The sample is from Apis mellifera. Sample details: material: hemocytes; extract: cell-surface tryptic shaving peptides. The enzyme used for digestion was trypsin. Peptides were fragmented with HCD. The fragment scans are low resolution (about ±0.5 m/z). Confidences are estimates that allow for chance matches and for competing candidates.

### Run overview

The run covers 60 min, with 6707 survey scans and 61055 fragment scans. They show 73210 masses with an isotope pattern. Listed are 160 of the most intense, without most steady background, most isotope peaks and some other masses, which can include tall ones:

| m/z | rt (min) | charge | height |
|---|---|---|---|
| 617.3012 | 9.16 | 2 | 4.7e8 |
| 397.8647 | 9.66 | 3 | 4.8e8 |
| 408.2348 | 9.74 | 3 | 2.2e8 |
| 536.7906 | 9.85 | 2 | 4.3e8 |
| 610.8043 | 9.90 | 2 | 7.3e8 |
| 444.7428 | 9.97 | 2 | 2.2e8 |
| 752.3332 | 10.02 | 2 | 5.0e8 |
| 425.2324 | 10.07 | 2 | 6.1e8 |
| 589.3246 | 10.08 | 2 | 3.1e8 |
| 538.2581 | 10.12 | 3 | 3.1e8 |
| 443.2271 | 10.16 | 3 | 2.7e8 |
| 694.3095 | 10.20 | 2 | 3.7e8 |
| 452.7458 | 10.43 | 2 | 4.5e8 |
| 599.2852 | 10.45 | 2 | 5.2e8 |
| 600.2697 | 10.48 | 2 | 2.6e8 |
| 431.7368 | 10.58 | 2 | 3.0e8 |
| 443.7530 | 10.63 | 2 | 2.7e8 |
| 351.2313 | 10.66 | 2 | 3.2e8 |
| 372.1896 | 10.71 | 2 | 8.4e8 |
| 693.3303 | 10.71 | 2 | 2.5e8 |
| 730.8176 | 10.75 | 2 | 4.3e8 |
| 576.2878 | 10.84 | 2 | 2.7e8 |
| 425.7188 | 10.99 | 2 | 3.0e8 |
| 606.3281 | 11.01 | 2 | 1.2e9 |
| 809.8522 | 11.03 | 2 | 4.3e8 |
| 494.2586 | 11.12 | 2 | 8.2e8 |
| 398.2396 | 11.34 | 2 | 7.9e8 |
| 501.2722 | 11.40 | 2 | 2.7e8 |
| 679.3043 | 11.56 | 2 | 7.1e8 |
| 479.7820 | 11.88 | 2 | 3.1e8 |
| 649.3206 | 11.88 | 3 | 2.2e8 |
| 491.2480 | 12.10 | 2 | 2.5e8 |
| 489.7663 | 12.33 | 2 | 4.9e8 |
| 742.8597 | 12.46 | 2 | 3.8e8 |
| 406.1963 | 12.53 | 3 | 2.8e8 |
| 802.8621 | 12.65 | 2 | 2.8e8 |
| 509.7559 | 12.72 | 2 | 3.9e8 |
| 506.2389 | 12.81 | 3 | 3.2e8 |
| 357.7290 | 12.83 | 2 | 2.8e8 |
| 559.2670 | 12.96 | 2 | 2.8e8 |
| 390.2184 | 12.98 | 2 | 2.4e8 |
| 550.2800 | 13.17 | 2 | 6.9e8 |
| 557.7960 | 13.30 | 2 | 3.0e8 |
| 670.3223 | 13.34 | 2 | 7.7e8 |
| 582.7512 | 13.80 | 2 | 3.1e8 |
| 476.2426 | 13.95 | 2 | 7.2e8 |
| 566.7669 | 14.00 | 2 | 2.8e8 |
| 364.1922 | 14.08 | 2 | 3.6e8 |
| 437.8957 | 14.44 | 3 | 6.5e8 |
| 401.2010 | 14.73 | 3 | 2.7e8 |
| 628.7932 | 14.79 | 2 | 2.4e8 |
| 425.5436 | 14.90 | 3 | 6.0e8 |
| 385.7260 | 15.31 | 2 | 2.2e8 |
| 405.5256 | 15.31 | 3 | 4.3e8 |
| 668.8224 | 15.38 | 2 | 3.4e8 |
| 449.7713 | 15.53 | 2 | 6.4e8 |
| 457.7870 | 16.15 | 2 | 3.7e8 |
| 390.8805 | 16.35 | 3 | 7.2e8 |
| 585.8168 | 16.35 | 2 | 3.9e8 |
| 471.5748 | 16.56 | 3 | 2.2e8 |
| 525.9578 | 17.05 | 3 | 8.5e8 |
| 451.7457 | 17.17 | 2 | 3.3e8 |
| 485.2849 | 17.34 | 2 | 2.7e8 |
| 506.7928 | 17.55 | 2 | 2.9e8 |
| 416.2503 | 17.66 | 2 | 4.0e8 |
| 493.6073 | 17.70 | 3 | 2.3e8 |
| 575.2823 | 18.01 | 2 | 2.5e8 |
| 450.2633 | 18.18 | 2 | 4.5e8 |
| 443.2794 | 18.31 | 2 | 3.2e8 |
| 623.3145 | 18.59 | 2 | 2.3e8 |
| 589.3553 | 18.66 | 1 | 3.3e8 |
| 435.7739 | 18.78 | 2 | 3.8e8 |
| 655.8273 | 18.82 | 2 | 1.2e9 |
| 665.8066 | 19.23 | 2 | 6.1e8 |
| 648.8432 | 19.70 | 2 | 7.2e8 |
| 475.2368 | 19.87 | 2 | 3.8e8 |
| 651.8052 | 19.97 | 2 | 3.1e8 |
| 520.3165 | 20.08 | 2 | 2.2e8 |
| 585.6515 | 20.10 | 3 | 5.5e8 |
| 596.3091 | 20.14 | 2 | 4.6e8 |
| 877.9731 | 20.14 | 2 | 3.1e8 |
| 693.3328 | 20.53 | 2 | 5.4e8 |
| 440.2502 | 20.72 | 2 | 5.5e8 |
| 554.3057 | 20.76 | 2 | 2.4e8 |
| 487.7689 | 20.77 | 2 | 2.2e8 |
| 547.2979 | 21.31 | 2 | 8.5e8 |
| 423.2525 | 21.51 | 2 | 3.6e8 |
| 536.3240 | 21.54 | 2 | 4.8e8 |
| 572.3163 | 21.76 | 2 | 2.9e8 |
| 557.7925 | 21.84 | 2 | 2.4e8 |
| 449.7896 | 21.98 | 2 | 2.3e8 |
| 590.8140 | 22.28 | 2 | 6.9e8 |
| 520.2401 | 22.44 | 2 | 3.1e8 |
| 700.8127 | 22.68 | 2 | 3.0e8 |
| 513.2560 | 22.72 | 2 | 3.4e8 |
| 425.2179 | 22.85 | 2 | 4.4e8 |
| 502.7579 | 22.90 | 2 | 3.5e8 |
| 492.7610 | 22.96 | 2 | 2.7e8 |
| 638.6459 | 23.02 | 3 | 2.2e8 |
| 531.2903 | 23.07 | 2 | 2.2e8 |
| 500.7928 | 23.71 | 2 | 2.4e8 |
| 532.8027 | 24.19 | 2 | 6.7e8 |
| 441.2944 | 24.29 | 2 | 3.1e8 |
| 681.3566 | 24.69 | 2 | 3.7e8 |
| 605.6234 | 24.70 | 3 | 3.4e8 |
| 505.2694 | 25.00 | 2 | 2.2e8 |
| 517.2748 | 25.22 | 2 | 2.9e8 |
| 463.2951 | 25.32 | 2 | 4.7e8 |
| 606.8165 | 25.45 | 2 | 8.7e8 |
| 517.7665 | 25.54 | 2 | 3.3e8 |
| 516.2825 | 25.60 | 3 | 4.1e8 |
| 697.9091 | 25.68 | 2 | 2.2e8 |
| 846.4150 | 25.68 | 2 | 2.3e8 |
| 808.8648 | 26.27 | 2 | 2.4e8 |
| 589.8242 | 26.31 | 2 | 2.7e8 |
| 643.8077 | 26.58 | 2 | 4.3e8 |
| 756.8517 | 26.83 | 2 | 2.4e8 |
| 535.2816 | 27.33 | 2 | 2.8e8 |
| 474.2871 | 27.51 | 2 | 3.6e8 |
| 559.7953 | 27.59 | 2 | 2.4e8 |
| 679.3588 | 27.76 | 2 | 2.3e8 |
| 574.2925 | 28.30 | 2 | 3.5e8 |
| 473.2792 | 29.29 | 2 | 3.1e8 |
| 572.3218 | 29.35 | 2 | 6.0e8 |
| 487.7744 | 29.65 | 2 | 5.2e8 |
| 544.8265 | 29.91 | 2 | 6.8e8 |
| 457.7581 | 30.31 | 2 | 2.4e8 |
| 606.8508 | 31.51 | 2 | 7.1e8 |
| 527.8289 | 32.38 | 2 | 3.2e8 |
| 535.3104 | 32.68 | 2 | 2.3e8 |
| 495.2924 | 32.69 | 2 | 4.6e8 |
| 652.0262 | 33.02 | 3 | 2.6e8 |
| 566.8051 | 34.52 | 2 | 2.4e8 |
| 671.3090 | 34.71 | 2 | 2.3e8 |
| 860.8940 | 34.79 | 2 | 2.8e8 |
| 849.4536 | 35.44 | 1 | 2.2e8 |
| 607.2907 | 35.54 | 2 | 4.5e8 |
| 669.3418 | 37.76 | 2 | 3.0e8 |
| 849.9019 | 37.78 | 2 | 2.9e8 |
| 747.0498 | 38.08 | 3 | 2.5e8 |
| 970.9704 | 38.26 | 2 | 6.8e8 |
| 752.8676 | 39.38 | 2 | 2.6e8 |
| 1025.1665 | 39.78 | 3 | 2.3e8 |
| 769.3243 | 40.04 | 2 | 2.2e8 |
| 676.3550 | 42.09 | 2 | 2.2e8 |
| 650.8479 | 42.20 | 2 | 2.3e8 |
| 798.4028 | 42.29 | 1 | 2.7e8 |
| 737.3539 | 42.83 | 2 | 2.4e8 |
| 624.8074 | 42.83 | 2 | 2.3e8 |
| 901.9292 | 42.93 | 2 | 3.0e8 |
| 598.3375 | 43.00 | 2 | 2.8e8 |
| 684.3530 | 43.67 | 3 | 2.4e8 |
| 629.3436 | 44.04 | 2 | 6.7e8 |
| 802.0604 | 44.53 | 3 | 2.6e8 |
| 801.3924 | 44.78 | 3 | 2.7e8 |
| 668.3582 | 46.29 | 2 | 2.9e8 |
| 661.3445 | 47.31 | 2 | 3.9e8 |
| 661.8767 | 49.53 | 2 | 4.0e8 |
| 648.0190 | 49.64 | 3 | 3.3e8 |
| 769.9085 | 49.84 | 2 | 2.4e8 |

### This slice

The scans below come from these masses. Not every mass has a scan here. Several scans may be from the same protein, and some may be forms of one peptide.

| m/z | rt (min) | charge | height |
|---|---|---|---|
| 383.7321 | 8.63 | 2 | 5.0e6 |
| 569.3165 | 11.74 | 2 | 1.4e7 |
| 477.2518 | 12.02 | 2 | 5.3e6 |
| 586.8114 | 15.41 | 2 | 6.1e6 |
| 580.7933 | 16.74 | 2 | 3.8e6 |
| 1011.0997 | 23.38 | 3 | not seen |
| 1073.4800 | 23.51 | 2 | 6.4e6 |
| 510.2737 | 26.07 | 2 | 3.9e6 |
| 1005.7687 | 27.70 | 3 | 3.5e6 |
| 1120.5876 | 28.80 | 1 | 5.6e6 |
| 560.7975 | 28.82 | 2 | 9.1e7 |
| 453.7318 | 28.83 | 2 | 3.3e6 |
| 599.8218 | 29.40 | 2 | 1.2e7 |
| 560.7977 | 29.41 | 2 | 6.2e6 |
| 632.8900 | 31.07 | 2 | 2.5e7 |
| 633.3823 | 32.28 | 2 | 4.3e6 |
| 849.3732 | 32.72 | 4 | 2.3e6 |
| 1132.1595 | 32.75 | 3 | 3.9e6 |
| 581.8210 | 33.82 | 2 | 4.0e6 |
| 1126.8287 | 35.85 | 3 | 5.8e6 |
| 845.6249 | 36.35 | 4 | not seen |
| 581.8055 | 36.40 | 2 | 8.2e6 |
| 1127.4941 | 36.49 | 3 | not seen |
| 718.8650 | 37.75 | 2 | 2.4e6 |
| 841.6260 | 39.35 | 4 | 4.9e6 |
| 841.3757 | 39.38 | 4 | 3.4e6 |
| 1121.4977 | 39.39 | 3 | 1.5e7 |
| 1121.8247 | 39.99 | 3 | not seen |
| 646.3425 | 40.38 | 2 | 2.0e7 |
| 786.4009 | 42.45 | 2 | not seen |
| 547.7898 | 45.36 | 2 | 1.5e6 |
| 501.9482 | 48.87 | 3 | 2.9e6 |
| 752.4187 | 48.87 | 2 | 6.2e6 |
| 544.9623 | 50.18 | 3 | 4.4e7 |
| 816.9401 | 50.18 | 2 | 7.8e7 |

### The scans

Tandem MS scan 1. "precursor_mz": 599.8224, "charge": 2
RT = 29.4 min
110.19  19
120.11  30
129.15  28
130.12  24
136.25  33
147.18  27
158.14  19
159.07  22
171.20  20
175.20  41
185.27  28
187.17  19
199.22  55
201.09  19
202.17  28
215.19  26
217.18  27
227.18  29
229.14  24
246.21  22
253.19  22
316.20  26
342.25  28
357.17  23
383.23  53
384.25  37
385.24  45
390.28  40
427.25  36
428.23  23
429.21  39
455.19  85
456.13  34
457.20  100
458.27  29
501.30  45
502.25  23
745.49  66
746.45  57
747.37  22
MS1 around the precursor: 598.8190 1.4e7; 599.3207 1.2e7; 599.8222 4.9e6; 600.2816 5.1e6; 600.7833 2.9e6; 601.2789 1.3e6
Best match: no confident match

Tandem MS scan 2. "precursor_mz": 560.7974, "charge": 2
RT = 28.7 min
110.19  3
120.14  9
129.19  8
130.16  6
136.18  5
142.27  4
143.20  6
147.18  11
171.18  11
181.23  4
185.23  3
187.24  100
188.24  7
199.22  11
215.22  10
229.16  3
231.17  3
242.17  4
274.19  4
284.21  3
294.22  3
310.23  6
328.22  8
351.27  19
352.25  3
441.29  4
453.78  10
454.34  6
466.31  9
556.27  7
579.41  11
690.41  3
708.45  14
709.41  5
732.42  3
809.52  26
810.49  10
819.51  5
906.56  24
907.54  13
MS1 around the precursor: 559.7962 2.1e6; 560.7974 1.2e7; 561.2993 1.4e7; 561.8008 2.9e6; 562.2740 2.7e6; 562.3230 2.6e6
Best match: TIPTELDGFK
Assignment confidence: secure, 99%
Labelled peaks: 120.14 is imm(F), 129.19 is y(1)-H2O, 147.18 is y(1), 187.24 is a(2), 215.22 is b(2), 284.21 is a(3), 351.27 is y(3), 352.25 is y(3) 13C, 453.78 is y(8)^2, 466.31 is y(4), 579.41 is y(5), 690.41 is y(6)-H2O, 708.45 is y(6), 709.41 is y(6) 13C, 809.52 is y(7), 810.49 is y(7) 13C, 906.56 is y(8), 907.54 is y(8) 13C

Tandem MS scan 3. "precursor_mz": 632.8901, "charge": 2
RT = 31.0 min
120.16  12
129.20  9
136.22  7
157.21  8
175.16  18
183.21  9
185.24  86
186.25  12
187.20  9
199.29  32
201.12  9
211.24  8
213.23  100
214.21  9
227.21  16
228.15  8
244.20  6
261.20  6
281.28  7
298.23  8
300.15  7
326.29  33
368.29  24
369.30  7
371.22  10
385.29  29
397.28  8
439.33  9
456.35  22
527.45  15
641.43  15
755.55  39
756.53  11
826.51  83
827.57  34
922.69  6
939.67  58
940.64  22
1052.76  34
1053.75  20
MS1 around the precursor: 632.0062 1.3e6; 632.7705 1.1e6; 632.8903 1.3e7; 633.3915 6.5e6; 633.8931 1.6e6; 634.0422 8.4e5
Best match: LVIIANNAAPLR
Assignment confidence: secure, 99%
Labelled peaks: 157.21 is y(1)-H2O, 175.16 is y(1), 185.24 is a(2), 213.23 is b(2), 298.23 is a(3), 326.29 is b(3), 368.29 is y(3)-NH3, 369.30 is y(3)-NH3 13C, 385.29 is y(3), 439.33 is b(4) or y(4)-NH3, 456.35 is y(4), 527.45 is y(5), 641.43 is y(6), 755.55 is y(7), 756.53 is y(7) 13C, 826.51 is y(8), 827.57 is y(8) 13C, 922.69 is y(9)-NH3, 939.67 is y(9), 940.64 is y(9) 13C, 1052.76 is y(10), 1053.75 is y(10) 13C

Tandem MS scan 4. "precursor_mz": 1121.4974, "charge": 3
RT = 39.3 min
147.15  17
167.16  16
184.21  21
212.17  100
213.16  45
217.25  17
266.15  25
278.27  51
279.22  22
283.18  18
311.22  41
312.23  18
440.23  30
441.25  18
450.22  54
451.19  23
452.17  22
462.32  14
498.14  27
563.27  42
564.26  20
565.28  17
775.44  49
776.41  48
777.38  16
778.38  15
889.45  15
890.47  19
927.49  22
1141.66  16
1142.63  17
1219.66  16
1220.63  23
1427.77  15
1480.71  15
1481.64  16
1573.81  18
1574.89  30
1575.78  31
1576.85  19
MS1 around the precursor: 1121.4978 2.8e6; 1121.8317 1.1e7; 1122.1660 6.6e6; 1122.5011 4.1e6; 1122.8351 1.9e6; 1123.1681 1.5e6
Best match: ISFNINHTVDSESEPNVEMTNDNPDIGDMK
Assignment confidence: probable, 90%
Labelled peaks: 147.15 is y(1), 278.27 is y(2), 450.22 is y(4), 462.32 is b(4), 563.27 is y(5), 564.26 is y(5) 13C, 775.44 is y(7), 889.45 is y(8), 927.49 is b(8), 1141.66 is b(10), 1219.66 is y(11), 1427.77 is b(13)-NH3, 1573.81 is b(14)

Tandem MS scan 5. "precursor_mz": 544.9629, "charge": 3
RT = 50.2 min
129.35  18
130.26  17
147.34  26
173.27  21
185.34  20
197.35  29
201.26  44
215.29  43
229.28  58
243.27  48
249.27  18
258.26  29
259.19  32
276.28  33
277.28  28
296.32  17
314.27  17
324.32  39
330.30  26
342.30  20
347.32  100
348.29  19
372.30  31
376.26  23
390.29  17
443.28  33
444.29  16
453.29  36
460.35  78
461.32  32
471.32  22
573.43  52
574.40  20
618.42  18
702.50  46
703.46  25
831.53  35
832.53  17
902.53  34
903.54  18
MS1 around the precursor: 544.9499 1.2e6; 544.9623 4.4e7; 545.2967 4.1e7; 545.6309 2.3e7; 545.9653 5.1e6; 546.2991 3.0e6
Best match: ELVEFLAEEIIAEK
Assignment confidence: secure, 99%
Labelled peaks: 215.29 is a(2), 243.27 is b(2), 258.26 is y(2)-H2O, 259.19 is y(2)-NH3, 276.28 is y(2), 314.27 is a(3), 324.32 is b(3)-H2O, 330.30 is y(3)-NH3, 342.30 is b(3), 347.32 is y(3), 453.29 is b(4)-H2O, 460.35 is y(4), 461.32 is y(4) 13C, 471.32 is b(4), 573.43 is y(5), 574.40 is y(5) 13C, 618.42 is b(5), 702.50 is y(6), 703.46 is y(6) 13C, 831.53 is y(7), 832.53 is y(7) 13C, 902.53 is y(8), 903.54 is y(8) 13C

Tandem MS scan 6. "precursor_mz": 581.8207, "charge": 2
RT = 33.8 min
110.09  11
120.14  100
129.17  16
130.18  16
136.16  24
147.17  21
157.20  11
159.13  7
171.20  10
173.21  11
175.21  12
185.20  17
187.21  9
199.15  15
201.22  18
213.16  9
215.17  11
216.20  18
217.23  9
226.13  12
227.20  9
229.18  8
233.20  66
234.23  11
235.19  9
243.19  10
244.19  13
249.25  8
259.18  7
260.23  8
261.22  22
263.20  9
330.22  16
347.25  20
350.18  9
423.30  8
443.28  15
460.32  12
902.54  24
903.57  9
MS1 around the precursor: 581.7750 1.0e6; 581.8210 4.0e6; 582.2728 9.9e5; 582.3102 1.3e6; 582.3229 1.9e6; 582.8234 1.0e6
Relative to scan 5, the neutral mass is about 470.24 Da lighter. Recurring here: that scan's y(3), y(4) and y(8).
Best match: FLAEEIIAEK
Assignment confidence: favoured, 75%
Close rivals: anything else - outside chance, 25%
Labelled peaks: 129.17 is y(1)-H2O, 130.18 is y(1)-NH3, 147.17 is y(1), 233.20 is a(2), 243.19 is b(2)-H2O, 259.18 is y(2)-NH3, 261.22 is b(2), 330.22 is y(3)-NH3, 347.25 is y(3), 443.28 is b(4)-H2O or y(4)-NH3, 460.32 is y(4), 902.54 is y(8), 903.57 is y(8) 13C

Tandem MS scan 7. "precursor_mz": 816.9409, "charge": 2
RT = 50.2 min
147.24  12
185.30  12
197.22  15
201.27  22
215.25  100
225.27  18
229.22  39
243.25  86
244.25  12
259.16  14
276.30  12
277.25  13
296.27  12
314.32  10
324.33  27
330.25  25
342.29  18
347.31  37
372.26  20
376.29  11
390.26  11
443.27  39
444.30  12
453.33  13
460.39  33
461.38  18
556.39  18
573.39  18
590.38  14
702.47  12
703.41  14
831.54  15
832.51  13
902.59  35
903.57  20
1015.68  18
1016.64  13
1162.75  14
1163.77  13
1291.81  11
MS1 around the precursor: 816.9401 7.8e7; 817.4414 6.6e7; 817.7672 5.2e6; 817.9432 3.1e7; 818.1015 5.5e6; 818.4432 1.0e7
Same neutral mass as scan 5, in a different charge state and at about the same time. Recurring here: scan 5's b(3), y(2), y(3), y(4), y(5), y(6), y(7) and y(8).
Best match: ELVEFLAEEIIAEK
Assignment confidence: secure, 99%
Labelled peaks: 147.24 is y(1), 215.25 is a(2), 225.27 is b(2)-H2O, 243.25 is b(2), 259.16 is y(2)-NH3, 276.30 is y(2), 314.32 is a(3), 324.33 is b(3)-H2O, 330.25 is y(3)-NH3, 342.29 is b(3), 347.31 is y(3), 453.33 is b(4)-H2O, 460.39 is y(4), 556.39 is y(5)-NH3, 573.39 is y(5), 590.38 is a(5), 702.47 is y(6), 703.41 is a(6), 831.54 is y(7), 902.59 is y(8), 903.57 is y(8) 13C, 1015.68 is y(9), 1016.64 is y(9) 13C, 1162.75 is y(10), 1163.77 is y(10) 13C, 1291.81 is y(11)

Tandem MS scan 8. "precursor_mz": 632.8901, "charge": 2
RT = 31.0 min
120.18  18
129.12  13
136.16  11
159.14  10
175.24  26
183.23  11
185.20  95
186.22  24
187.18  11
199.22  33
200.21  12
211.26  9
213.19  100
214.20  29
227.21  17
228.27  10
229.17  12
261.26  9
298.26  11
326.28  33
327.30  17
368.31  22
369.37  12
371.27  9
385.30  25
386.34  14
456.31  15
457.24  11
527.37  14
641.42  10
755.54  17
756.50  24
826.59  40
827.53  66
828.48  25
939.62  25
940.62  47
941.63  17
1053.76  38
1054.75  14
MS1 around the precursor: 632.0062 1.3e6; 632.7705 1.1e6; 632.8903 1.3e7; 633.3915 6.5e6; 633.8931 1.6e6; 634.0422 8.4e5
The same precursor as scan 3 and at about the same time. Recurring here: that scan's y(1), y(3), y(4), y(5), y(6), y(7), y(8) and y(9).
Best match: LVIIANNAAPLR
Assignment confidence: secure, 99%
Labelled peaks: 175.24 is y(1), 185.20 is a(2), 213.19 is b(2), 298.26 is a(3), 326.28 is b(3), 368.31 is y(3)-NH3, 385.30 is y(3), 456.31 is y(4), 527.37 is y(5), 641.42 is y(6), 755.54 is y(7), 826.59 is y(8), 939.62 is y(9)

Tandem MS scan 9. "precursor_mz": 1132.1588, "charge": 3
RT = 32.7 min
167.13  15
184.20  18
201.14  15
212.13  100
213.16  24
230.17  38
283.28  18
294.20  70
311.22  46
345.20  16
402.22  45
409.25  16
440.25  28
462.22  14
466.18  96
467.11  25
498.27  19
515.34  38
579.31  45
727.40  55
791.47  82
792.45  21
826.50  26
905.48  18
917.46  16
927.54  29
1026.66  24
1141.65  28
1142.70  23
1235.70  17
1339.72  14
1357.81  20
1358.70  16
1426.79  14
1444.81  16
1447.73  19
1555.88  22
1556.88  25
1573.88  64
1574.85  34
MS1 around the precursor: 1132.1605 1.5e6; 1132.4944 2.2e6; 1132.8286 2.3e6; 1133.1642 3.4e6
Relative to scan 4, the neutral mass is about 31.98 Da heavier. Recurring here: scan 4's b(4), b(8), b(10) and b(14).
Best match: ISFNINHTVDSESEPNVEM[Oxidation]TNDNPDIGDM[Oxidation]K
Assignment confidence: secure, 99%
Labelled peaks: 184.20 is b(2)-NH3, 201.14 is b(2), 294.20 is y(2), 409.25 is y(3), 462.22 is b(4), 466.18 is y(4), 467.11 is y(4) 13C, 579.31 is y(5), 791.47 is y(7), 792.45 is y(7) 13C, 826.50 is b(7), 905.48 is y(8), 927.54 is b(8), 1026.66 is b(9), 1141.65 is b(10), 1142.70 is b(10) 13C, 1235.70 is y(11), 1339.72 is b(12)-H2O, 1357.81 is b(12), 1358.70 is b(12) 13C, 1426.79 is b(13)-H2O, 1444.81 is b(13), 1573.88 is b(14), 1574.85 is b(14) 13C

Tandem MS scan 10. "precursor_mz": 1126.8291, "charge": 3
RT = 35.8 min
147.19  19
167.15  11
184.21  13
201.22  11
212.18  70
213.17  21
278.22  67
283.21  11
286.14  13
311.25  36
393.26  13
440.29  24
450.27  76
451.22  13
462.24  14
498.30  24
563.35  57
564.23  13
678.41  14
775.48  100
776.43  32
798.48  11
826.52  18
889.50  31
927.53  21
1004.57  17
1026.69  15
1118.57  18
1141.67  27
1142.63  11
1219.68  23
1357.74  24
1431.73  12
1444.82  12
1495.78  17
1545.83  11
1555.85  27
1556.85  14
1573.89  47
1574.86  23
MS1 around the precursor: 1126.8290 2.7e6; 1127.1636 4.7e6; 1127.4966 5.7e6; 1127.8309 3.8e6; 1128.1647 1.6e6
Against scan 9, this peptide measures about 15.99 Da lighter. Shared peaks include that scan's b(4), b(7), b(8), b(9), b(10), b(12), b(13) and b(14). Shifted by that mass: that scan's y(2) to 278.22, y(3) to 393.26, y(4) to 450.27, y(5) to 563.35, y(7) to 775.48.
Best match: ISFNINHTVDSESEPNVEM[Oxidation]TNDNPDIGDMK
Assignment confidence: secure, 99%
Labelled peaks: 147.19 is y(1), 184.21 is b(2)-NH3, 201.22 is b(2), 278.22 is y(2), 393.26 is y(3), 450.27 is y(4), 451.22 is y(4) 13C, 462.24 is b(4), 563.35 is y(5), 564.23 is y(5) 13C, 678.41 is y(6), 775.48 is y(7), 776.43 is y(7) 13C, 826.52 is b(7), 889.50 is y(8), 927.53 is b(8), 1004.57 is y(9), 1026.69 is b(9), 1118.57 is y(10), 1141.67 is b(10), 1142.63 is b(10) 13C, 1219.68 is y(11), 1357.74 is b(12), 1444.82 is b(13), 1495.78 is y(13), 1545.83 is a(14), 1555.85 is b(14)-H2O, 1556.85 is b(14)-H2O 13C, 1573.89 is b(14), 1574.86 is b(14) 13C

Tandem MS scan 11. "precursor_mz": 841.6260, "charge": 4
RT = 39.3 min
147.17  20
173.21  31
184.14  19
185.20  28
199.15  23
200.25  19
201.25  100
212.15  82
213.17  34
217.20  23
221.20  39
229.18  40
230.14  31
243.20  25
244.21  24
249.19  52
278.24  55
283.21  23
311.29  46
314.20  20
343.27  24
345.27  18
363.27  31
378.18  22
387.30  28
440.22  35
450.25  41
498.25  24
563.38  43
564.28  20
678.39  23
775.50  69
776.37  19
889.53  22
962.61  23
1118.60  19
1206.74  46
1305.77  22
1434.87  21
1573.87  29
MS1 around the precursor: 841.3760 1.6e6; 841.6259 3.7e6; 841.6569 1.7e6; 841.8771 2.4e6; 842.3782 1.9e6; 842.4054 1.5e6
Best match: ISFNINHTVDSESEPNVEMTNDNPDIGDMK with an M+1 precursor
Assignment confidence: probable, 90%
Labelled peaks: 147.17 is y(1), 173.21 is a(2), 184.14 is b(2)-NH3, 201.25 is b(2), 278.24 is y(2), 345.27 is b(6)^2, 450.25 is y(4), 563.38 is y(5), 564.28 is y(5) 13C, 678.39 is y(6), 775.50 is y(7), 776.37 is y(7) 13C, 889.53 is y(8), 1118.60 is y(10), 1573.87 is b(14)

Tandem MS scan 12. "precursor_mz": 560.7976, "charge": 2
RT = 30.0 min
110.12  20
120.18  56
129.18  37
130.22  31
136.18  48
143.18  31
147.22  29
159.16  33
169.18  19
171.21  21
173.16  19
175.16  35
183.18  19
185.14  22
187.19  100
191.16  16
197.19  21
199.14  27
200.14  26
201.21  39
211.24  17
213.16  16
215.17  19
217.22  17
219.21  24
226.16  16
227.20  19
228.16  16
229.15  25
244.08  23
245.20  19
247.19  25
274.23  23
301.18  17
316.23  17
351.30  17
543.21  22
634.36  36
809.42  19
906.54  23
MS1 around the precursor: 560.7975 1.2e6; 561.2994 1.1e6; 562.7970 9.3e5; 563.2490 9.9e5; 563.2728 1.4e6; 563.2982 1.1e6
The same precursor as scan 2. The peaks in common include scan 2's b(2), y(1), y(3), y(7) and y(8).
Best match: TIPTELDGFK
Assignment confidence: probable, 90%
Labelled peaks: 120.18 is imm(F), 129.18 is y(1)-H2O, 147.22 is y(1), 187.19 is a(2), 197.19 is b(2)-H2O, 215.17 is b(2), 351.30 is y(3), 809.42 is y(7), 906.54 is y(8)

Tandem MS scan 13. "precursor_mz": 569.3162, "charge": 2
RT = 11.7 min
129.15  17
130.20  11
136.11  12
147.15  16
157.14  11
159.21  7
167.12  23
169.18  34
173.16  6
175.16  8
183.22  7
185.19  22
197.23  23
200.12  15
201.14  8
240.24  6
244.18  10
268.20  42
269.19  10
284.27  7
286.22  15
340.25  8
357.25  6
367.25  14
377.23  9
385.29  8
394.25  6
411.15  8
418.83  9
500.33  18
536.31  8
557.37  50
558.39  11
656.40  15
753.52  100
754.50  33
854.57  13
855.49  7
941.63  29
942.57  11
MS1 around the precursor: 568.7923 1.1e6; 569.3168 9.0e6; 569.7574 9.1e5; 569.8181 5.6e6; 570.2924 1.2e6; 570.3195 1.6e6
Best match: VPSTPVGPNAAK
Assignment confidence: secure, 99%
Labelled peaks: 129.15 is y(1)-H2O, 147.15 is y(1), 169.18 is a(2), 197.23 is b(2), 200.12 is y(2)-H2O, 284.27 is b(3), 357.25 is a(4), 367.25 is b(4)-H2O, 377.23 is y(8)^2, 385.29 is b(4), 418.83 is y(9)-H2O^2, 500.33 is y(5), 557.37 is y(6), 558.39 is y(6) 13C, 656.40 is y(7), 753.52 is y(8), 754.50 is y(8) 13C, 854.57 is y(9), 855.49 is y(9) 13C, 941.63 is y(10), 942.57 is y(10) 13C

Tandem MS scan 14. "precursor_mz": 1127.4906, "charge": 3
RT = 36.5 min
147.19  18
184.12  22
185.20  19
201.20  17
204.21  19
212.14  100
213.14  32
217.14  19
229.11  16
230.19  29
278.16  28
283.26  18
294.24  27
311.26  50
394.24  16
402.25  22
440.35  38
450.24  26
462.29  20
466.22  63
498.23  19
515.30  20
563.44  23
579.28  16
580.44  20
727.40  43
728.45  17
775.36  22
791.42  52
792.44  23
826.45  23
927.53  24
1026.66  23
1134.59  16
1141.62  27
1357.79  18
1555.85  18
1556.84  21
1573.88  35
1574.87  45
Best match: ISFNINHTVDSESEPN[Deamidated]VEMTNDNPDIGDM[Oxidation]K with an M+1 precursor
Assignment confidence: favoured, 65%
Close rivals: ISFNINHTVDSESEPNVEMTNDN[Deamidated]PDIGDM[Oxidation]K with an M+1 precursor - outside chance, 10%; ISFNINHTVDSESEPNVEMTN[Deamidated]DNPDIGDM[Oxidation]K with an M+1 precursor - outside chance, 10%
Labelled peaks for the first candidate: 147.19 is y(1), 184.12 is b(2)-NH3, 201.20 is b(2), 294.24 is y(2), 462.29 is b(4), 466.22 is y(4), 579.28 is y(5), 791.42 is y(7), 792.44 is y(7) 13C, 826.45 is b(7), 927.53 is b(8), 1026.66 is b(9), 1134.59 is y(10), 1141.62 is b(10), 1357.79 is b(12), 1555.85 is b(14)-H2O, 1573.88 is b(14)

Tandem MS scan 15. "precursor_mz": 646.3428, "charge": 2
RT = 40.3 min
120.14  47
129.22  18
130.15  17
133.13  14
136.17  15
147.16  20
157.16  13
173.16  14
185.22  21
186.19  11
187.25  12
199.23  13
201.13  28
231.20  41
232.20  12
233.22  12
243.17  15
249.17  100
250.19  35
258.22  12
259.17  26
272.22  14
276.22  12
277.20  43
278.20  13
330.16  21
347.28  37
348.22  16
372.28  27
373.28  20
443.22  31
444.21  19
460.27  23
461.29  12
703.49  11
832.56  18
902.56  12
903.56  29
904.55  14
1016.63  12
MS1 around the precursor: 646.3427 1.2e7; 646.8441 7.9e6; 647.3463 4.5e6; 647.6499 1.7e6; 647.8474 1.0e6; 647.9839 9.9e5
Against scan 5, the neutral mass is about 341.20 Da lighter. The peaks in common include scan 5's y(2), y(3), y(4) and y(8). Moved by the same mass: scan 5's b(5) to 277.20 (b(2) here).
Best match: EFLAEEIIAEK
Assignment confidence: secure, 99%
Labelled peaks: 120.14 is imm(F), 129.22 is y(1)-H2O, 147.16 is y(1), 249.17 is a(2), 258.22 is y(2)-H2O, 259.17 is b(2)-H2O or y(2)-NH3, 276.22 is y(2), 277.20 is b(2), 330.16 is y(3)-NH3, 347.28 is y(3), 372.28 is b(3)-H2O, 443.22 is b(4)-H2O, 460.27 is y(4), 461.29 is b(4), 832.56 is b(7), 902.56 is y(8), 1016.63 is b(9)

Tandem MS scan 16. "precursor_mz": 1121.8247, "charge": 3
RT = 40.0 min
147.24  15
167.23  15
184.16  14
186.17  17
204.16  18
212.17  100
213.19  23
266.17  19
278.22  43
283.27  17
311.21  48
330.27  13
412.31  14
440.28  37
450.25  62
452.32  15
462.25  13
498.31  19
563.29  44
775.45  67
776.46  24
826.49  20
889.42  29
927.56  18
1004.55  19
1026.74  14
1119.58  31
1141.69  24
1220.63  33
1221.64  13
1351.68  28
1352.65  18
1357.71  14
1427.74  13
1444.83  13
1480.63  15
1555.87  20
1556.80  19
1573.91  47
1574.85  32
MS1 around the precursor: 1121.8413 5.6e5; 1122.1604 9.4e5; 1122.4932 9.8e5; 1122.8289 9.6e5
Against scan 4, this peptide measures about 0.98 Da heavier. Recurring here: scan 4's b(10), b(14), y(1), y(2), y(4), y(5), y(7) and y(8).
Best match: ISFNINHTVDSESEPNVEMTN[Deamidated]DNPDIGDMK
Assignment confidence: probable, 95%
Labelled peaks: 147.24 is y(1), 184.16 is b(2)-NH3, 278.22 is y(2), 330.27 is b(3)-H2O, 450.25 is y(4), 462.25 is b(4), 563.29 is y(5), 775.45 is y(7), 776.46 is y(7) 13C, 826.49 is b(7), 889.42 is y(8), 927.56 is b(8), 1004.55 is y(9), 1026.74 is b(9), 1119.58 is y(10), 1141.69 is b(10), 1220.63 is y(11), 1221.64 is y(11) 13C, 1351.68 is y(12), 1352.65 is y(12) 13C, 1357.71 is b(12), 1427.74 is b(13)-NH3, 1444.83 is b(13), 1480.63 is y(13), 1555.87 is b(14)-H2O, 1573.91 is b(14), 1574.85 is b(14) 13C

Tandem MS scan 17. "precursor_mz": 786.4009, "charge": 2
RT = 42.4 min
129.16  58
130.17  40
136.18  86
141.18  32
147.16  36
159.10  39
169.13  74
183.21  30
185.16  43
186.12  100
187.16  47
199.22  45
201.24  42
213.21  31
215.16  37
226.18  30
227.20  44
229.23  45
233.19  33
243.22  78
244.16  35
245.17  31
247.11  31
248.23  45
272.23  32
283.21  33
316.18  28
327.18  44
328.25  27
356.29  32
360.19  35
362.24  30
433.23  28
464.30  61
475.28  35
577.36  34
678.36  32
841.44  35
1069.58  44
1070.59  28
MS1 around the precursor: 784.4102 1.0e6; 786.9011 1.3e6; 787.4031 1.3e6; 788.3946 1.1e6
Best match: GQGFIDIYTLSETK
Assignment confidence: secure, 99%
Labelled peaks: 129.16 is y(1)-H2O, 136.18 is imm(Y), 147.16 is y(1), 169.13 is b(2)-NH3, 186.12 is b(2), 215.16 is a(3), 226.18 is b(3)-NH3, 243.22 is b(3), 248.23 is y(2), 362.24 is a(4), 464.30 is y(4), 475.28 is a(5), 577.36 is y(5), 678.36 is y(6), 841.44 is y(7), 1069.58 is y(9), 1070.59 is y(9) 13C

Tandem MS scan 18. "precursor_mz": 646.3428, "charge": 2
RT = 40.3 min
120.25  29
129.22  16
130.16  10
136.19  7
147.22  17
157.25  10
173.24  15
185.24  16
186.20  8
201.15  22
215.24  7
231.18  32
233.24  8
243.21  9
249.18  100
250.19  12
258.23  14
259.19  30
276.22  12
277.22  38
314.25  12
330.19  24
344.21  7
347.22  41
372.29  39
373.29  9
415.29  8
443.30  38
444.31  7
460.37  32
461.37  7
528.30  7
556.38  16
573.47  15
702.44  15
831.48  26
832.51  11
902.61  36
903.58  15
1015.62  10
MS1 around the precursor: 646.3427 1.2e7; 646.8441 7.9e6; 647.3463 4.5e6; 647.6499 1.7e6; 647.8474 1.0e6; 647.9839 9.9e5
The same precursor as scan 15 and at about the same time. Shared peaks include scan 15's b(2), b(7), y(1), y(2), y(3), y(4) and y(8).
Best match: EFLAEEIIAEK
Assignment confidence: secure, 99%
Labelled peaks: 120.25 is imm(F), 129.22 is y(1)-H2O, 147.22 is y(1), 249.18 is a(2), 258.23 is y(2)-H2O, 259.19 is b(2)-H2O or y(2)-NH3, 276.22 is y(2), 277.22 is b(2), 330.19 is y(3)-NH3, 347.22 is y(3), 372.29 is b(3)-H2O, 373.29 is b(3)-H2O 13C, 443.30 is b(4)-H2O, 460.37 is y(4), 556.38 is y(5)-NH3, 573.47 is y(5), 702.44 is y(6), 831.48 is y(7), 832.51 is b(7), 902.61 is y(8), 903.58 is y(8) 13C, 1015.62 is y(9)

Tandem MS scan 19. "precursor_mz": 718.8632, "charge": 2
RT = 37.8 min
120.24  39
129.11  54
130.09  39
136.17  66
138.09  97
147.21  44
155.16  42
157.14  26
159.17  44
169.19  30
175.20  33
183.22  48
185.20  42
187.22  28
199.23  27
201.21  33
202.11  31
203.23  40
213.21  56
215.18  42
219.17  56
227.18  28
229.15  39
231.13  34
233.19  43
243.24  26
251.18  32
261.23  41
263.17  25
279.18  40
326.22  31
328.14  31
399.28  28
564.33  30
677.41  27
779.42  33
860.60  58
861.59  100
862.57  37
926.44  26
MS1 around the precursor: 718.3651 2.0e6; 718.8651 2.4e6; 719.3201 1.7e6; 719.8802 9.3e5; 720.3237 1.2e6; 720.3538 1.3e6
Best match: VMEESALLGFANR
Assignment confidence: probable, 90%
Labelled peaks: 120.24 is imm(F), 157.14 is y(1)-H2O, 175.20 is y(1), 203.23 is a(2), 213.21 is b(2)-H2O, 231.13 is b(2), 564.33 is y(5), 677.41 is y(6), 861.59 is y(8), 862.57 is y(8) 13C

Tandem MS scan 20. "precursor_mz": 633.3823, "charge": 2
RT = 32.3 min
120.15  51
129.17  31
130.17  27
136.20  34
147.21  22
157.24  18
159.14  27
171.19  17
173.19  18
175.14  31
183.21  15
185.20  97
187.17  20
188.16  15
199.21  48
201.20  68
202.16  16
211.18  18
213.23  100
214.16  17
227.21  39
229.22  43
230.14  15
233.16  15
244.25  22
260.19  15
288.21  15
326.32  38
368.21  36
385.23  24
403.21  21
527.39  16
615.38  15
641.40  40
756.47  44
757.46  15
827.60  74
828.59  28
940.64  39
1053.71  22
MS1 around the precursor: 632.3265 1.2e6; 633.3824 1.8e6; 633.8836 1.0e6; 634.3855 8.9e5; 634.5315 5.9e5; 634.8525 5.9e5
Against scan 3, this peptide measures about 0.98 Da heavier. Recurring here: that scan's b(2), b(3), y(1), y(3), y(5) and y(6).
Best match: LVIIAN[Deamidated]NAAPLR
Assignment confidence: probable, 95%
Labelled peaks: 157.24 is y(1)-H2O, 175.14 is y(1), 185.20 is a(2), 213.23 is b(2), 288.21 is y(2), 326.32 is b(3), 385.23 is y(3), 527.39 is y(5), 641.40 is y(6), 756.47 is y(7), 757.46 is y(7) 13C, 827.60 is y(8), 828.59 is y(8) 13C, 940.64 is y(9), 1053.71 is y(10)

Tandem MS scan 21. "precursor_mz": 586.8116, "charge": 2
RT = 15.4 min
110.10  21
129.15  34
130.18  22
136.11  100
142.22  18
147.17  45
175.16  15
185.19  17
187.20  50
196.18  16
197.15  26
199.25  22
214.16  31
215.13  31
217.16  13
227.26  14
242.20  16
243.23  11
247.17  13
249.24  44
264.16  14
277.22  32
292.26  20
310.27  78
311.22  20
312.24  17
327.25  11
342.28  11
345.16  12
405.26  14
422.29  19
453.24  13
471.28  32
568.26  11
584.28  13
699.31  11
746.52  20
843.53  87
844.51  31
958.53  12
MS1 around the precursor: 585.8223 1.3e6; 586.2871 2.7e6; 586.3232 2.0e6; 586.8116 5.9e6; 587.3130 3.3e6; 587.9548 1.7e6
Best match: ITDPGNSDIIK
Assignment confidence: secure, 99%
Labelled peaks: 129.15 is y(1)-H2O, 147.17 is y(1), 187.20 is a(2), 197.15 is b(2)-H2O, 242.20 is y(2)-H2O, 345.16 is y(6)^2, 422.29 is y(8)^2, 746.52 is y(7), 843.53 is y(8), 844.51 is y(8) 13C, 958.53 is y(9)

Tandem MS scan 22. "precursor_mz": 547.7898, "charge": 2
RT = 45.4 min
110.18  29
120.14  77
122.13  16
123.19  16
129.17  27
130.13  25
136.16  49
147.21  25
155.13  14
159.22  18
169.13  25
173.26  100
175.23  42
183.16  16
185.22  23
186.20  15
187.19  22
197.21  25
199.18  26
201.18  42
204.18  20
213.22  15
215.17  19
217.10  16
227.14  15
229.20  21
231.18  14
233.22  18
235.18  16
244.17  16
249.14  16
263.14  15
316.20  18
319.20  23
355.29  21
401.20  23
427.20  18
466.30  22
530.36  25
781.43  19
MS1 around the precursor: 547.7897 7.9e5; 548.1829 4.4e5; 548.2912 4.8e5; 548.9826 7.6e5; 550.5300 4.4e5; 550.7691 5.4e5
Best match: SIISDIFDGK
Assignment confidence: secure, 99%
Labelled peaks: 120.14 is imm(F), 129.17 is y(1)-H2O, 147.21 is y(1), 173.26 is a(2), 183.16 is b(2)-H2O, 187.19 is y(2)-NH3, 201.18 is b(2), 204.18 is y(2), 319.20 is y(3), 401.20 is b(4), 466.30 is y(4), 781.43 is y(7)

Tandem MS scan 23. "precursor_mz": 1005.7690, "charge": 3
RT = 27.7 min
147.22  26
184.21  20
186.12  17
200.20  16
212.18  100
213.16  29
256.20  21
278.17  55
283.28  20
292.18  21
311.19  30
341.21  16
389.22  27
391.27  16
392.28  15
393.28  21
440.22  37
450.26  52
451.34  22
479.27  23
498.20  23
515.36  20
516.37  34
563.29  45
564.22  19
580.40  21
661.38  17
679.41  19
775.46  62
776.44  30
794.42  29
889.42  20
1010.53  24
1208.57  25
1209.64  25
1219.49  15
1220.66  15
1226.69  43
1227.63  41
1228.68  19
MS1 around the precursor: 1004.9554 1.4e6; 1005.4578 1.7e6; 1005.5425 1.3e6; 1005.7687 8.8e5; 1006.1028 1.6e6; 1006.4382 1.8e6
Relative to scan 4, the neutral mass is about 347.19 Da lighter. Recurring here: scan 4's y(1), y(2), y(4), y(5), y(7), y(8) and y(11). Shifted by that mass: that scan's b(8) to 580.40 (b(5) here), b(10) to 794.42 (b(7) here), b(14) to 1226.69 (b(11) here).
Best match: NINHTVDSESEPNVEMTNDNPDIGDMK
Assignment confidence: secure, 99%
Labelled peaks: 147.22 is y(1), 200.20 is a(2), 278.17 is y(2), 393.28 is y(3), 450.26 is y(4), 479.27 is b(4), 563.29 is y(5), 564.22 is y(5) 13C, 580.40 is b(5), 661.38 is b(6)-H2O or y(6)-NH3, 679.41 is b(6), 775.46 is y(7), 776.44 is y(7) 13C, 794.42 is b(7), 889.42 is y(8), 1010.53 is b(9), 1208.57 is b(11)-H2O, 1219.49 is y(11), 1226.69 is b(11), 1227.63 is b(11) 13C

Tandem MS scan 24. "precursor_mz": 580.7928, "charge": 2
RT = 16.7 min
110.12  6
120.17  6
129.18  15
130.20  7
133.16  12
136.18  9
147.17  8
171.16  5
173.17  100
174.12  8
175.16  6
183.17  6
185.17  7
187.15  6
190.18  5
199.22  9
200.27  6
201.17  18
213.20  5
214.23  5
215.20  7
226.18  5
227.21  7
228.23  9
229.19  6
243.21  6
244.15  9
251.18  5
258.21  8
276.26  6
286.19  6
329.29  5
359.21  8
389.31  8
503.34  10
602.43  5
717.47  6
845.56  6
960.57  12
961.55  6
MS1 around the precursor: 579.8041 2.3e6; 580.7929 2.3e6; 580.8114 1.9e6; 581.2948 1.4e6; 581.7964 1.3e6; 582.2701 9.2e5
Best match: SLDGADVNLEK
Assignment confidence: secure, 99%
Labelled peaks: 129.18 is y(1)-H2O, 147.17 is y(1), 173.17 is a(2), 183.17 is b(2)-H2O, 201.17 is b(2), 258.21 is y(2)-H2O, 276.26 is y(2), 359.21 is y(6)^2, 389.31 is y(3), 503.34 is y(4), 602.43 is y(5), 717.47 is y(6), 845.56 is y(8), 960.57 is y(9), 961.55 is y(9) 13C

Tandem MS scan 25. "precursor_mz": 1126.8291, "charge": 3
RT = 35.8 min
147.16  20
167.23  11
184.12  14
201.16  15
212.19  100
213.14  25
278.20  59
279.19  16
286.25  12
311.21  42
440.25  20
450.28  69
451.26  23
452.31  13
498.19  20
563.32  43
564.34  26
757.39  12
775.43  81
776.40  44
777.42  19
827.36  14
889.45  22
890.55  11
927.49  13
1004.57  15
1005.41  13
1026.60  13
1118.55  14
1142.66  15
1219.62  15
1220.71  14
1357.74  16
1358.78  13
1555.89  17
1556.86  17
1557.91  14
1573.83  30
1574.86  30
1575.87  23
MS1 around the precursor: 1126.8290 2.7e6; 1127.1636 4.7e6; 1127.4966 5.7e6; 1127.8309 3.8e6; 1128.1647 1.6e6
The same precursor as scan 10 and at about the same time. The peaks in common include scan 10's y(2), y(4), y(5), y(7), y(8), y(9), y(10) and y(11).
Best match: ISFNINHTVDSESEPNVEM[Oxidation]TNDNPDIGDMK
Assignment confidence: probable, 90%
Labelled peaks: 147.16 is y(1), 184.12 is b(2)-NH3, 201.16 is b(2), 278.20 is y(2), 450.28 is y(4), 451.26 is y(4) 13C, 563.32 is y(5), 757.39 is y(7)-H2O, 775.43 is y(7), 776.40 is y(7) 13C, 827.36 is b(15)-H2O^2 or b(15)-NH3^2, 889.45 is y(8), 890.55 is y(8) 13C, 927.49 is b(8), 1004.57 is y(9), 1026.60 is b(9), 1118.55 is y(10), 1219.62 is y(11), 1220.71 is y(11) 13C, 1357.74 is b(12), 1358.78 is b(12) 13C, 1573.83 is b(14), 1574.86 is b(14) 13C

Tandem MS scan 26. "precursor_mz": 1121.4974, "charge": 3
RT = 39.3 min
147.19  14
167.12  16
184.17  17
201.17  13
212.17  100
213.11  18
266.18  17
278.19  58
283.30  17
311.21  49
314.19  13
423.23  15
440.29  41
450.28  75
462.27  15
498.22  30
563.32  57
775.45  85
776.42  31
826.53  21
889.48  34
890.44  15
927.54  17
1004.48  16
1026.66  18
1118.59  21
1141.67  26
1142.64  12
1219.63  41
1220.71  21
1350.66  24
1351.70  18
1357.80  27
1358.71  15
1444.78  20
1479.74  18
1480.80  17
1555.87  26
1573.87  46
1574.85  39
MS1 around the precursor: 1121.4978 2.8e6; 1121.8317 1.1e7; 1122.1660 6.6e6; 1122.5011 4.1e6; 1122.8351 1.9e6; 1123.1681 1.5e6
Same precursor as scan 4 and at about the same time. Recurring here: that scan's b(14), y(1), y(2), y(4), y(5), y(7), y(8) and y(11).
Best match: ISFNINHTVDSESEPNVEMTNDNPDIGDMK
Assignment confidence: secure, 99%
Labelled peaks: 147.19 is y(1), 184.17 is b(2)-NH3, 201.17 is b(2), 278.19 is y(2), 450.28 is y(4), 462.27 is b(4), 563.32 is y(5), 775.45 is y(7), 776.42 is y(7) 13C, 826.53 is b(7), 889.48 is y(8), 890.44 is y(8) 13C, 927.54 is b(8), 1004.48 is y(9), 1026.66 is b(9), 1118.59 is y(10), 1141.67 is b(10), 1142.64 is b(10) 13C, 1219.63 is y(11), 1220.71 is y(11) 13C, 1350.66 is y(12), 1351.70 is y(12) 13C, 1357.80 is b(12), 1358.71 is b(12) 13C, 1444.78 is b(13), 1479.74 is y(13), 1480.80 is y(13) 13C, 1555.87 is b(14)-H2O, 1573.87 is b(14), 1574.85 is b(14) 13C

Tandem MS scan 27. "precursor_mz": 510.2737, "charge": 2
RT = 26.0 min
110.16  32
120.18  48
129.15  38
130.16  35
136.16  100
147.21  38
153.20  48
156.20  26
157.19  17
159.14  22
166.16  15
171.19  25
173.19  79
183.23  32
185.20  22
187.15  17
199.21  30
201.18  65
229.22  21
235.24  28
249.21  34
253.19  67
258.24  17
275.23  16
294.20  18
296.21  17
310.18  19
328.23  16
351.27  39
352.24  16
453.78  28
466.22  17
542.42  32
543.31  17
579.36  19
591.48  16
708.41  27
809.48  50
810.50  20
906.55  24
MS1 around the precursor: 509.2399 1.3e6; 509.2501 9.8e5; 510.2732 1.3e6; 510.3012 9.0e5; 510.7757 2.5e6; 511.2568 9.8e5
Compared with scan 2, this peptide measures about 101.05 Da lighter. Recurring here: that scan's y(1), y(3), y(4), y(5), y(6), y(7), y(8) and y(8)^2.
Best match: IPTELDGFK
Assignment confidence: secure, 99%
Labelled peaks: 120.18 is imm(F), 129.15 is y(1)-H2O, 147.21 is y(1), 183.23 is a(2), 294.20 is y(2) or b(3)-H2O, 351.27 is y(3), 453.78 is y(8)^2, 466.22 is y(4), 579.36 is y(5), 708.41 is y(6), 809.48 is y(7), 810.50 is y(7) 13C, 906.55 is y(8)

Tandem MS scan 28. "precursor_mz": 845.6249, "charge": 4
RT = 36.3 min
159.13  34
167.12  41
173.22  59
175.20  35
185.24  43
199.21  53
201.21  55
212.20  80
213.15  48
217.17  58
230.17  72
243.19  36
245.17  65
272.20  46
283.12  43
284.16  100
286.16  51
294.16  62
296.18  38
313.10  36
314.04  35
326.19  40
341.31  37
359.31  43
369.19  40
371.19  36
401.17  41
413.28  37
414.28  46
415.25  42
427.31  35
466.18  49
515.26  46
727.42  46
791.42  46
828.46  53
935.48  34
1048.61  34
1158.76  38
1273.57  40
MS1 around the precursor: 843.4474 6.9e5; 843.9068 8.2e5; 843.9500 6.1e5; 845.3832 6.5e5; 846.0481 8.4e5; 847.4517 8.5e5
Best match: ISFNINHTVDSESEPNVEMTNDNPDIGDM[Oxidation]K with an M+1 precursor
Assignment confidence: uncertain, 60%
Close rivals: anything else - uncertain, 40%
Labelled peaks: 173.22 is a(2), 201.21 is b(2), 294.16 is y(2), 466.18 is y(4), 791.42 is y(7), 935.48 is y(25)^3

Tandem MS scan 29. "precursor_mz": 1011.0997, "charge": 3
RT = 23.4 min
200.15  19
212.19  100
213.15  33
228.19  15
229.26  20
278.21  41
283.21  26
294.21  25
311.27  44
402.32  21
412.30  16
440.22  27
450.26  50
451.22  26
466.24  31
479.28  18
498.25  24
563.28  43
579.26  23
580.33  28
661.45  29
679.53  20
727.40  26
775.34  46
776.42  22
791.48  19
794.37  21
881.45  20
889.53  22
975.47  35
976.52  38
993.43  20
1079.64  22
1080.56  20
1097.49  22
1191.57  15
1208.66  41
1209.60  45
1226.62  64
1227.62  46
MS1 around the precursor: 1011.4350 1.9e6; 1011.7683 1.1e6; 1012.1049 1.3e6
Compared with scan 23, the neutral mass is about 15.99 Da heavier. Shared peaks include that scan's b(5), b(6), b(7), y(2), y(4), y(5), y(7) and y(8).
Best match: NINHTVDSESEPNVEM[Oxidation]TNDNPDIGDMK
Assignment confidence: secure, 98%
Labelled peaks: 200.15 is a(2), 228.19 is b(2), 278.21 is y(2), 450.26 is y(4), 479.28 is b(4), 563.28 is y(5), 580.33 is b(5), 661.45 is b(6)-H2O or y(6)-NH3, 679.53 is b(6), 775.34 is y(7), 794.37 is b(7), 881.45 is b(8), 889.53 is y(8), 993.43 is b(9)-NH3, 1097.49 is b(10), 1208.66 is b(11)-H2O, 1209.60 is b(11)-NH3, 1226.62 is b(11) or y(22)^2

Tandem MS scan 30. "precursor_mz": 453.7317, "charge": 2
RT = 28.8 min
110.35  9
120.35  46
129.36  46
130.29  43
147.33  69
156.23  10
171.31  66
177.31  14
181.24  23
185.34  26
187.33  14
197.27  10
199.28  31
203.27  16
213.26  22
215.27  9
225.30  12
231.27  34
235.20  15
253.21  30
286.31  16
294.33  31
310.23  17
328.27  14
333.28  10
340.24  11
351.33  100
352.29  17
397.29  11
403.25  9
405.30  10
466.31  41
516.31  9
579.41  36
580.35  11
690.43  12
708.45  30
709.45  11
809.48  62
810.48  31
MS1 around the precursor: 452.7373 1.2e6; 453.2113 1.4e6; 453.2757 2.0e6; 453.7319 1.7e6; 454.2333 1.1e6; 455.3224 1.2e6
Relative to scan 27, the neutral mass is about 113.08 Da lighter. The peaks in common include scan 27's y(1), y(3), y(4), y(5), y(6) and y(7).
Best match: PTELDGFK
Assignment confidence: secure, 99%
Labelled peaks: 120.35 is imm(F), 147.33 is y(1), 171.31 is a(2), 181.24 is b(2)-H2O, 199.28 is b(2), 294.33 is y(2), 310.23 is b(3)-H2O, 328.27 is b(3), 333.28 is y(3)-H2O, 351.33 is y(3), 352.29 is y(3) 13C, 405.30 is y(7)^2, 466.31 is y(4), 579.41 is y(5), 580.35 is y(5) 13C, 690.43 is y(6)-H2O, 708.45 is y(6), 709.45 is y(6) 13C, 809.48 is y(7), 810.48 is y(7) 13C

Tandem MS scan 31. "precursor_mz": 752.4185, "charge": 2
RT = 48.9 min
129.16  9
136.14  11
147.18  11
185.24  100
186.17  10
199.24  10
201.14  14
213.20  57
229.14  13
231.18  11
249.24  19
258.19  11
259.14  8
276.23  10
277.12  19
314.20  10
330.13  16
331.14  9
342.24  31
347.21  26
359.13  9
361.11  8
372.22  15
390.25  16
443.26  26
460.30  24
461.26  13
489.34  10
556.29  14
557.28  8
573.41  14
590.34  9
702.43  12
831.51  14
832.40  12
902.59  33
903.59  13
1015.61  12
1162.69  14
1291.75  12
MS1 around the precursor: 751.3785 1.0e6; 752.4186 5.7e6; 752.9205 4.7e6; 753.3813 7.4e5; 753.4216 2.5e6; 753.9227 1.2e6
Against scan 5, the neutral mass is about 129.04 Da lighter. Recurring here: that scan's y(2), y(3), y(4), y(5), y(6), y(7) and y(8). Moved by the same mass: scan 5's b(3) to 213.20 (b(2) here), b(4) to 342.24 (b(3) here), b(5) to 489.34 (b(4) here).
Best match: LVEFLAEEIIAEK
Assignment confidence: secure, 99%
Labelled peaks: 129.16 is y(1)-H2O, 147.18 is y(1), 185.24 is a(2), 213.20 is b(2), 258.19 is y(2)-H2O, 276.23 is y(2), 314.20 is a(3), 330.13 is y(3)-NH3, 342.24 is b(3), 347.21 is y(3), 443.26 is y(4)-NH3, 460.30 is y(4), 489.34 is b(4), 556.29 is y(5)-NH3, 573.41 is y(5), 702.43 is y(6), 831.51 is y(7), 902.59 is y(8), 903.59 is y(8) 13C, 1015.61 is y(9), 1162.69 is y(10), 1291.75 is y(11)

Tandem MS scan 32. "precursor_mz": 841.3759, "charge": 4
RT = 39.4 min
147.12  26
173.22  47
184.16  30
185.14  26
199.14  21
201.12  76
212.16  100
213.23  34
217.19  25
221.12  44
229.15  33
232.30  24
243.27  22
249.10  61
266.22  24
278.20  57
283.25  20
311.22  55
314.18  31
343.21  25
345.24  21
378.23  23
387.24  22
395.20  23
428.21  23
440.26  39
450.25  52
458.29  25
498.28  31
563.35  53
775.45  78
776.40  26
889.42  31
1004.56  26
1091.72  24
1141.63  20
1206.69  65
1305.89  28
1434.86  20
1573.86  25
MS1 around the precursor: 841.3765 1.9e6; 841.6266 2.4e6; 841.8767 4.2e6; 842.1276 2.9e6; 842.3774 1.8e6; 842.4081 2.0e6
Same neutral mass as scan 4, at another charge and at about the same time. Recurring here: that scan's b(10), b(14), y(1), y(2), y(4), y(5), y(7) and y(8).
Best match: ISFNINHTVDSESEPNVEMTNDNPDIGDMK
Assignment confidence: probable, 90%
Labelled peaks: 147.12 is y(1), 173.22 is a(2), 184.16 is b(2)-NH3, 201.12 is b(2), 278.20 is y(2), 345.24 is b(6)^2, 450.25 is y(4), 563.35 is y(5), 775.45 is y(7), 776.40 is y(7) 13C, 889.42 is y(8), 1004.56 is y(9), 1141.63 is b(10), 1573.86 is b(14)

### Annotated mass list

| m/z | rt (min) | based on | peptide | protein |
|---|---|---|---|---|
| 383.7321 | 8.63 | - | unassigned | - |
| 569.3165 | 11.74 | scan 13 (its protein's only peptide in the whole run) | VPSTPVGPNAAK | Uncharacterized protein LOC102655440 (A0A7M7MQG4) (rests on one peptide) |
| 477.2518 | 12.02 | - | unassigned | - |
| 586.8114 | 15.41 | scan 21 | ITDPGNSDIIK | Large ribosomal subunit protein eL30 (A0A7M7R6X9) |
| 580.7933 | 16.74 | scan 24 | SLDGADVNLEK | Complement component 1 Q subcomponent-binding protein, mitochondrial (A0A7M7R724) |
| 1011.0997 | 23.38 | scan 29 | NINHTVDSESEPNVEM[Oxidation]TNDNPDIGDMK | Complement component 1 Q subcomponent-binding protein, mitochondrial (A0A7M7R724) |
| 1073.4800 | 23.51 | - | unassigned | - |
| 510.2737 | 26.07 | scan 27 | IPTELDGFK | Complement component 1 Q subcomponent-binding protein, mitochondrial (A0A7M7R724) |
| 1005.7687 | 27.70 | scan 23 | NINHTVDSESEPNVEMTNDNPDIGDMK | Complement component 1 Q subcomponent-binding protein, mitochondrial (A0A7M7R724) |
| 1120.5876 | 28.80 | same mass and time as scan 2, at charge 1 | TIPTELDGFK | Complement component 1 Q subcomponent-binding protein, mitochondrial (A0A7M7R724) |
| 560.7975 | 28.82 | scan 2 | TIPTELDGFK | Complement component 1 Q subcomponent-binding protein, mitochondrial (A0A7M7R724) |
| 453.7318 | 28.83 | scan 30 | PTELDGFK | Complement component 1 Q subcomponent-binding protein, mitochondrial (A0A7M7R724) |
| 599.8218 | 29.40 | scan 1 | unassigned | - |
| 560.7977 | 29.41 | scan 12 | TIPTELDGFK | Complement component 1 Q subcomponent-binding protein, mitochondrial (A0A7M7R724) |
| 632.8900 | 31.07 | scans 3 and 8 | LVIIANNAAPLR | Large ribosomal subunit protein eL30 (A0A7M7R6X9) |
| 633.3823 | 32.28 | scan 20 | LVIIAN[Deamidated]NAAPLR | Large ribosomal subunit protein eL30 (A0A7M7R6X9) |
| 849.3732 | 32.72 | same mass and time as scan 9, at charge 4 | ISFNINHTVDSESEPNVEM[Oxidation]TNDNPDIGDM[Oxidation]K | Complement component 1 Q subcomponent-binding protein, mitochondrial (A0A7M7R724) |
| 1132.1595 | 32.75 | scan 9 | ISFNINHTVDSESEPNVEM[Oxidation]TNDNPDIGDM[Oxidation]K | Complement component 1 Q subcomponent-binding protein, mitochondrial (A0A7M7R724) |
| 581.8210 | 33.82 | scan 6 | FLAEEIIAEK (uncertain) | Complement component 1 Q subcomponent-binding protein, mitochondrial (A0A7M7R724), if the peptide is right |
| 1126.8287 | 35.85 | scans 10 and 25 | ISFNINHTVDSESEPNVEM[Oxidation]TNDNPDIGDMK | Complement component 1 Q subcomponent-binding protein, mitochondrial (A0A7M7R724) |
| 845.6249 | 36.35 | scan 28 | ISFNINHTVDSESEPNVEMTNDNPDIGDM[Oxidation]K with an M+1 precursor (uncertain) | Complement component 1 Q subcomponent-binding protein, mitochondrial (A0A7M7R724), if the peptide is right |
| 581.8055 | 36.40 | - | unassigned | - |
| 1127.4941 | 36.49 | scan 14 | ISFNINHTVDSESEPN[Deamidated]VEMTNDNPDIGDM[Oxidation]K with an M+1 precursor (uncertain) | Complement component 1 Q subcomponent-binding protein, mitochondrial (A0A7M7R724) |
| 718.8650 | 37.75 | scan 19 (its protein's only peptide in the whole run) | VMEESALLGFANR | Uncharacterized protein LOC409324 (A0A7M7GNA7) (rests on one peptide) |
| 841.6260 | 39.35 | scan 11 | ISFNINHTVDSESEPNVEMTNDNPDIGDMK with an M+1 precursor | Complement component 1 Q subcomponent-binding protein, mitochondrial (A0A7M7R724) |
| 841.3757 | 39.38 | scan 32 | ISFNINHTVDSESEPNVEMTNDNPDIGDMK | Complement component 1 Q subcomponent-binding protein, mitochondrial (A0A7M7R724) |
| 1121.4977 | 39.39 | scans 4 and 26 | ISFNINHTVDSESEPNVEMTNDNPDIGDMK | Complement component 1 Q subcomponent-binding protein, mitochondrial (A0A7M7R724) |
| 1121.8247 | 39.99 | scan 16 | ISFNINHTVDSESEPNVEMTN[Deamidated]DNPDIGDMK | Complement component 1 Q subcomponent-binding protein, mitochondrial (A0A7M7R724) |
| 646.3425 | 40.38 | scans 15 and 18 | EFLAEEIIAEK | Complement component 1 Q subcomponent-binding protein, mitochondrial (A0A7M7R724) |
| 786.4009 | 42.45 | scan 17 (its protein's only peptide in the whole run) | GQGFIDIYTLSETK | 2-oxoglutarate and iron-dependent oxygenase domain-containing protein 3 (A0A7M7IJI4) (rests on one peptide) |
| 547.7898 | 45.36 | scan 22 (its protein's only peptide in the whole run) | SIISDIFDGK | Ubiquitin carboxyl-terminal hydrolase (A0A7M7MM93) (rests on one peptide) |
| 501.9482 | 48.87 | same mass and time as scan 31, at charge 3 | LVEFLAEEIIAEK | Complement component 1 Q subcomponent-binding protein, mitochondrial (A0A7M7R724) |
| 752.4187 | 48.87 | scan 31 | LVEFLAEEIIAEK | Complement component 1 Q subcomponent-binding protein, mitochondrial (A0A7M7R724) |
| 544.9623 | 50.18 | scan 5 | ELVEFLAEEIIAEK | Complement component 1 Q subcomponent-binding protein, mitochondrial (A0A7M7R724) |
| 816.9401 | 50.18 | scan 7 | ELVEFLAEEIIAEK | Complement component 1 Q subcomponent-binding protein, mitochondrial (A0A7M7R724) |

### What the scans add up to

- Scans 2, 4, 5, 7, 9, 10, 11, 12, 14, 15, 16, 18, 23, 24, 25, 26, 27, 29, 30, 31 and 32: 9 peptides of Complement component 1 Q subcomponent-binding protein, mitochondrial (413762, A0A7M7R724). These scans cover residues 74-87, 94-103, 105-115 and 124-153 of its 267 residues. Scans 6 and 28 may belong here too.
- Scans 3, 8, 20 and 21: 2 peptides of Large ribosomal subunit protein eL30 (411380, A0A7M7R6X9). These scans cover residues 45-56 and 96-106 of its 114 residues.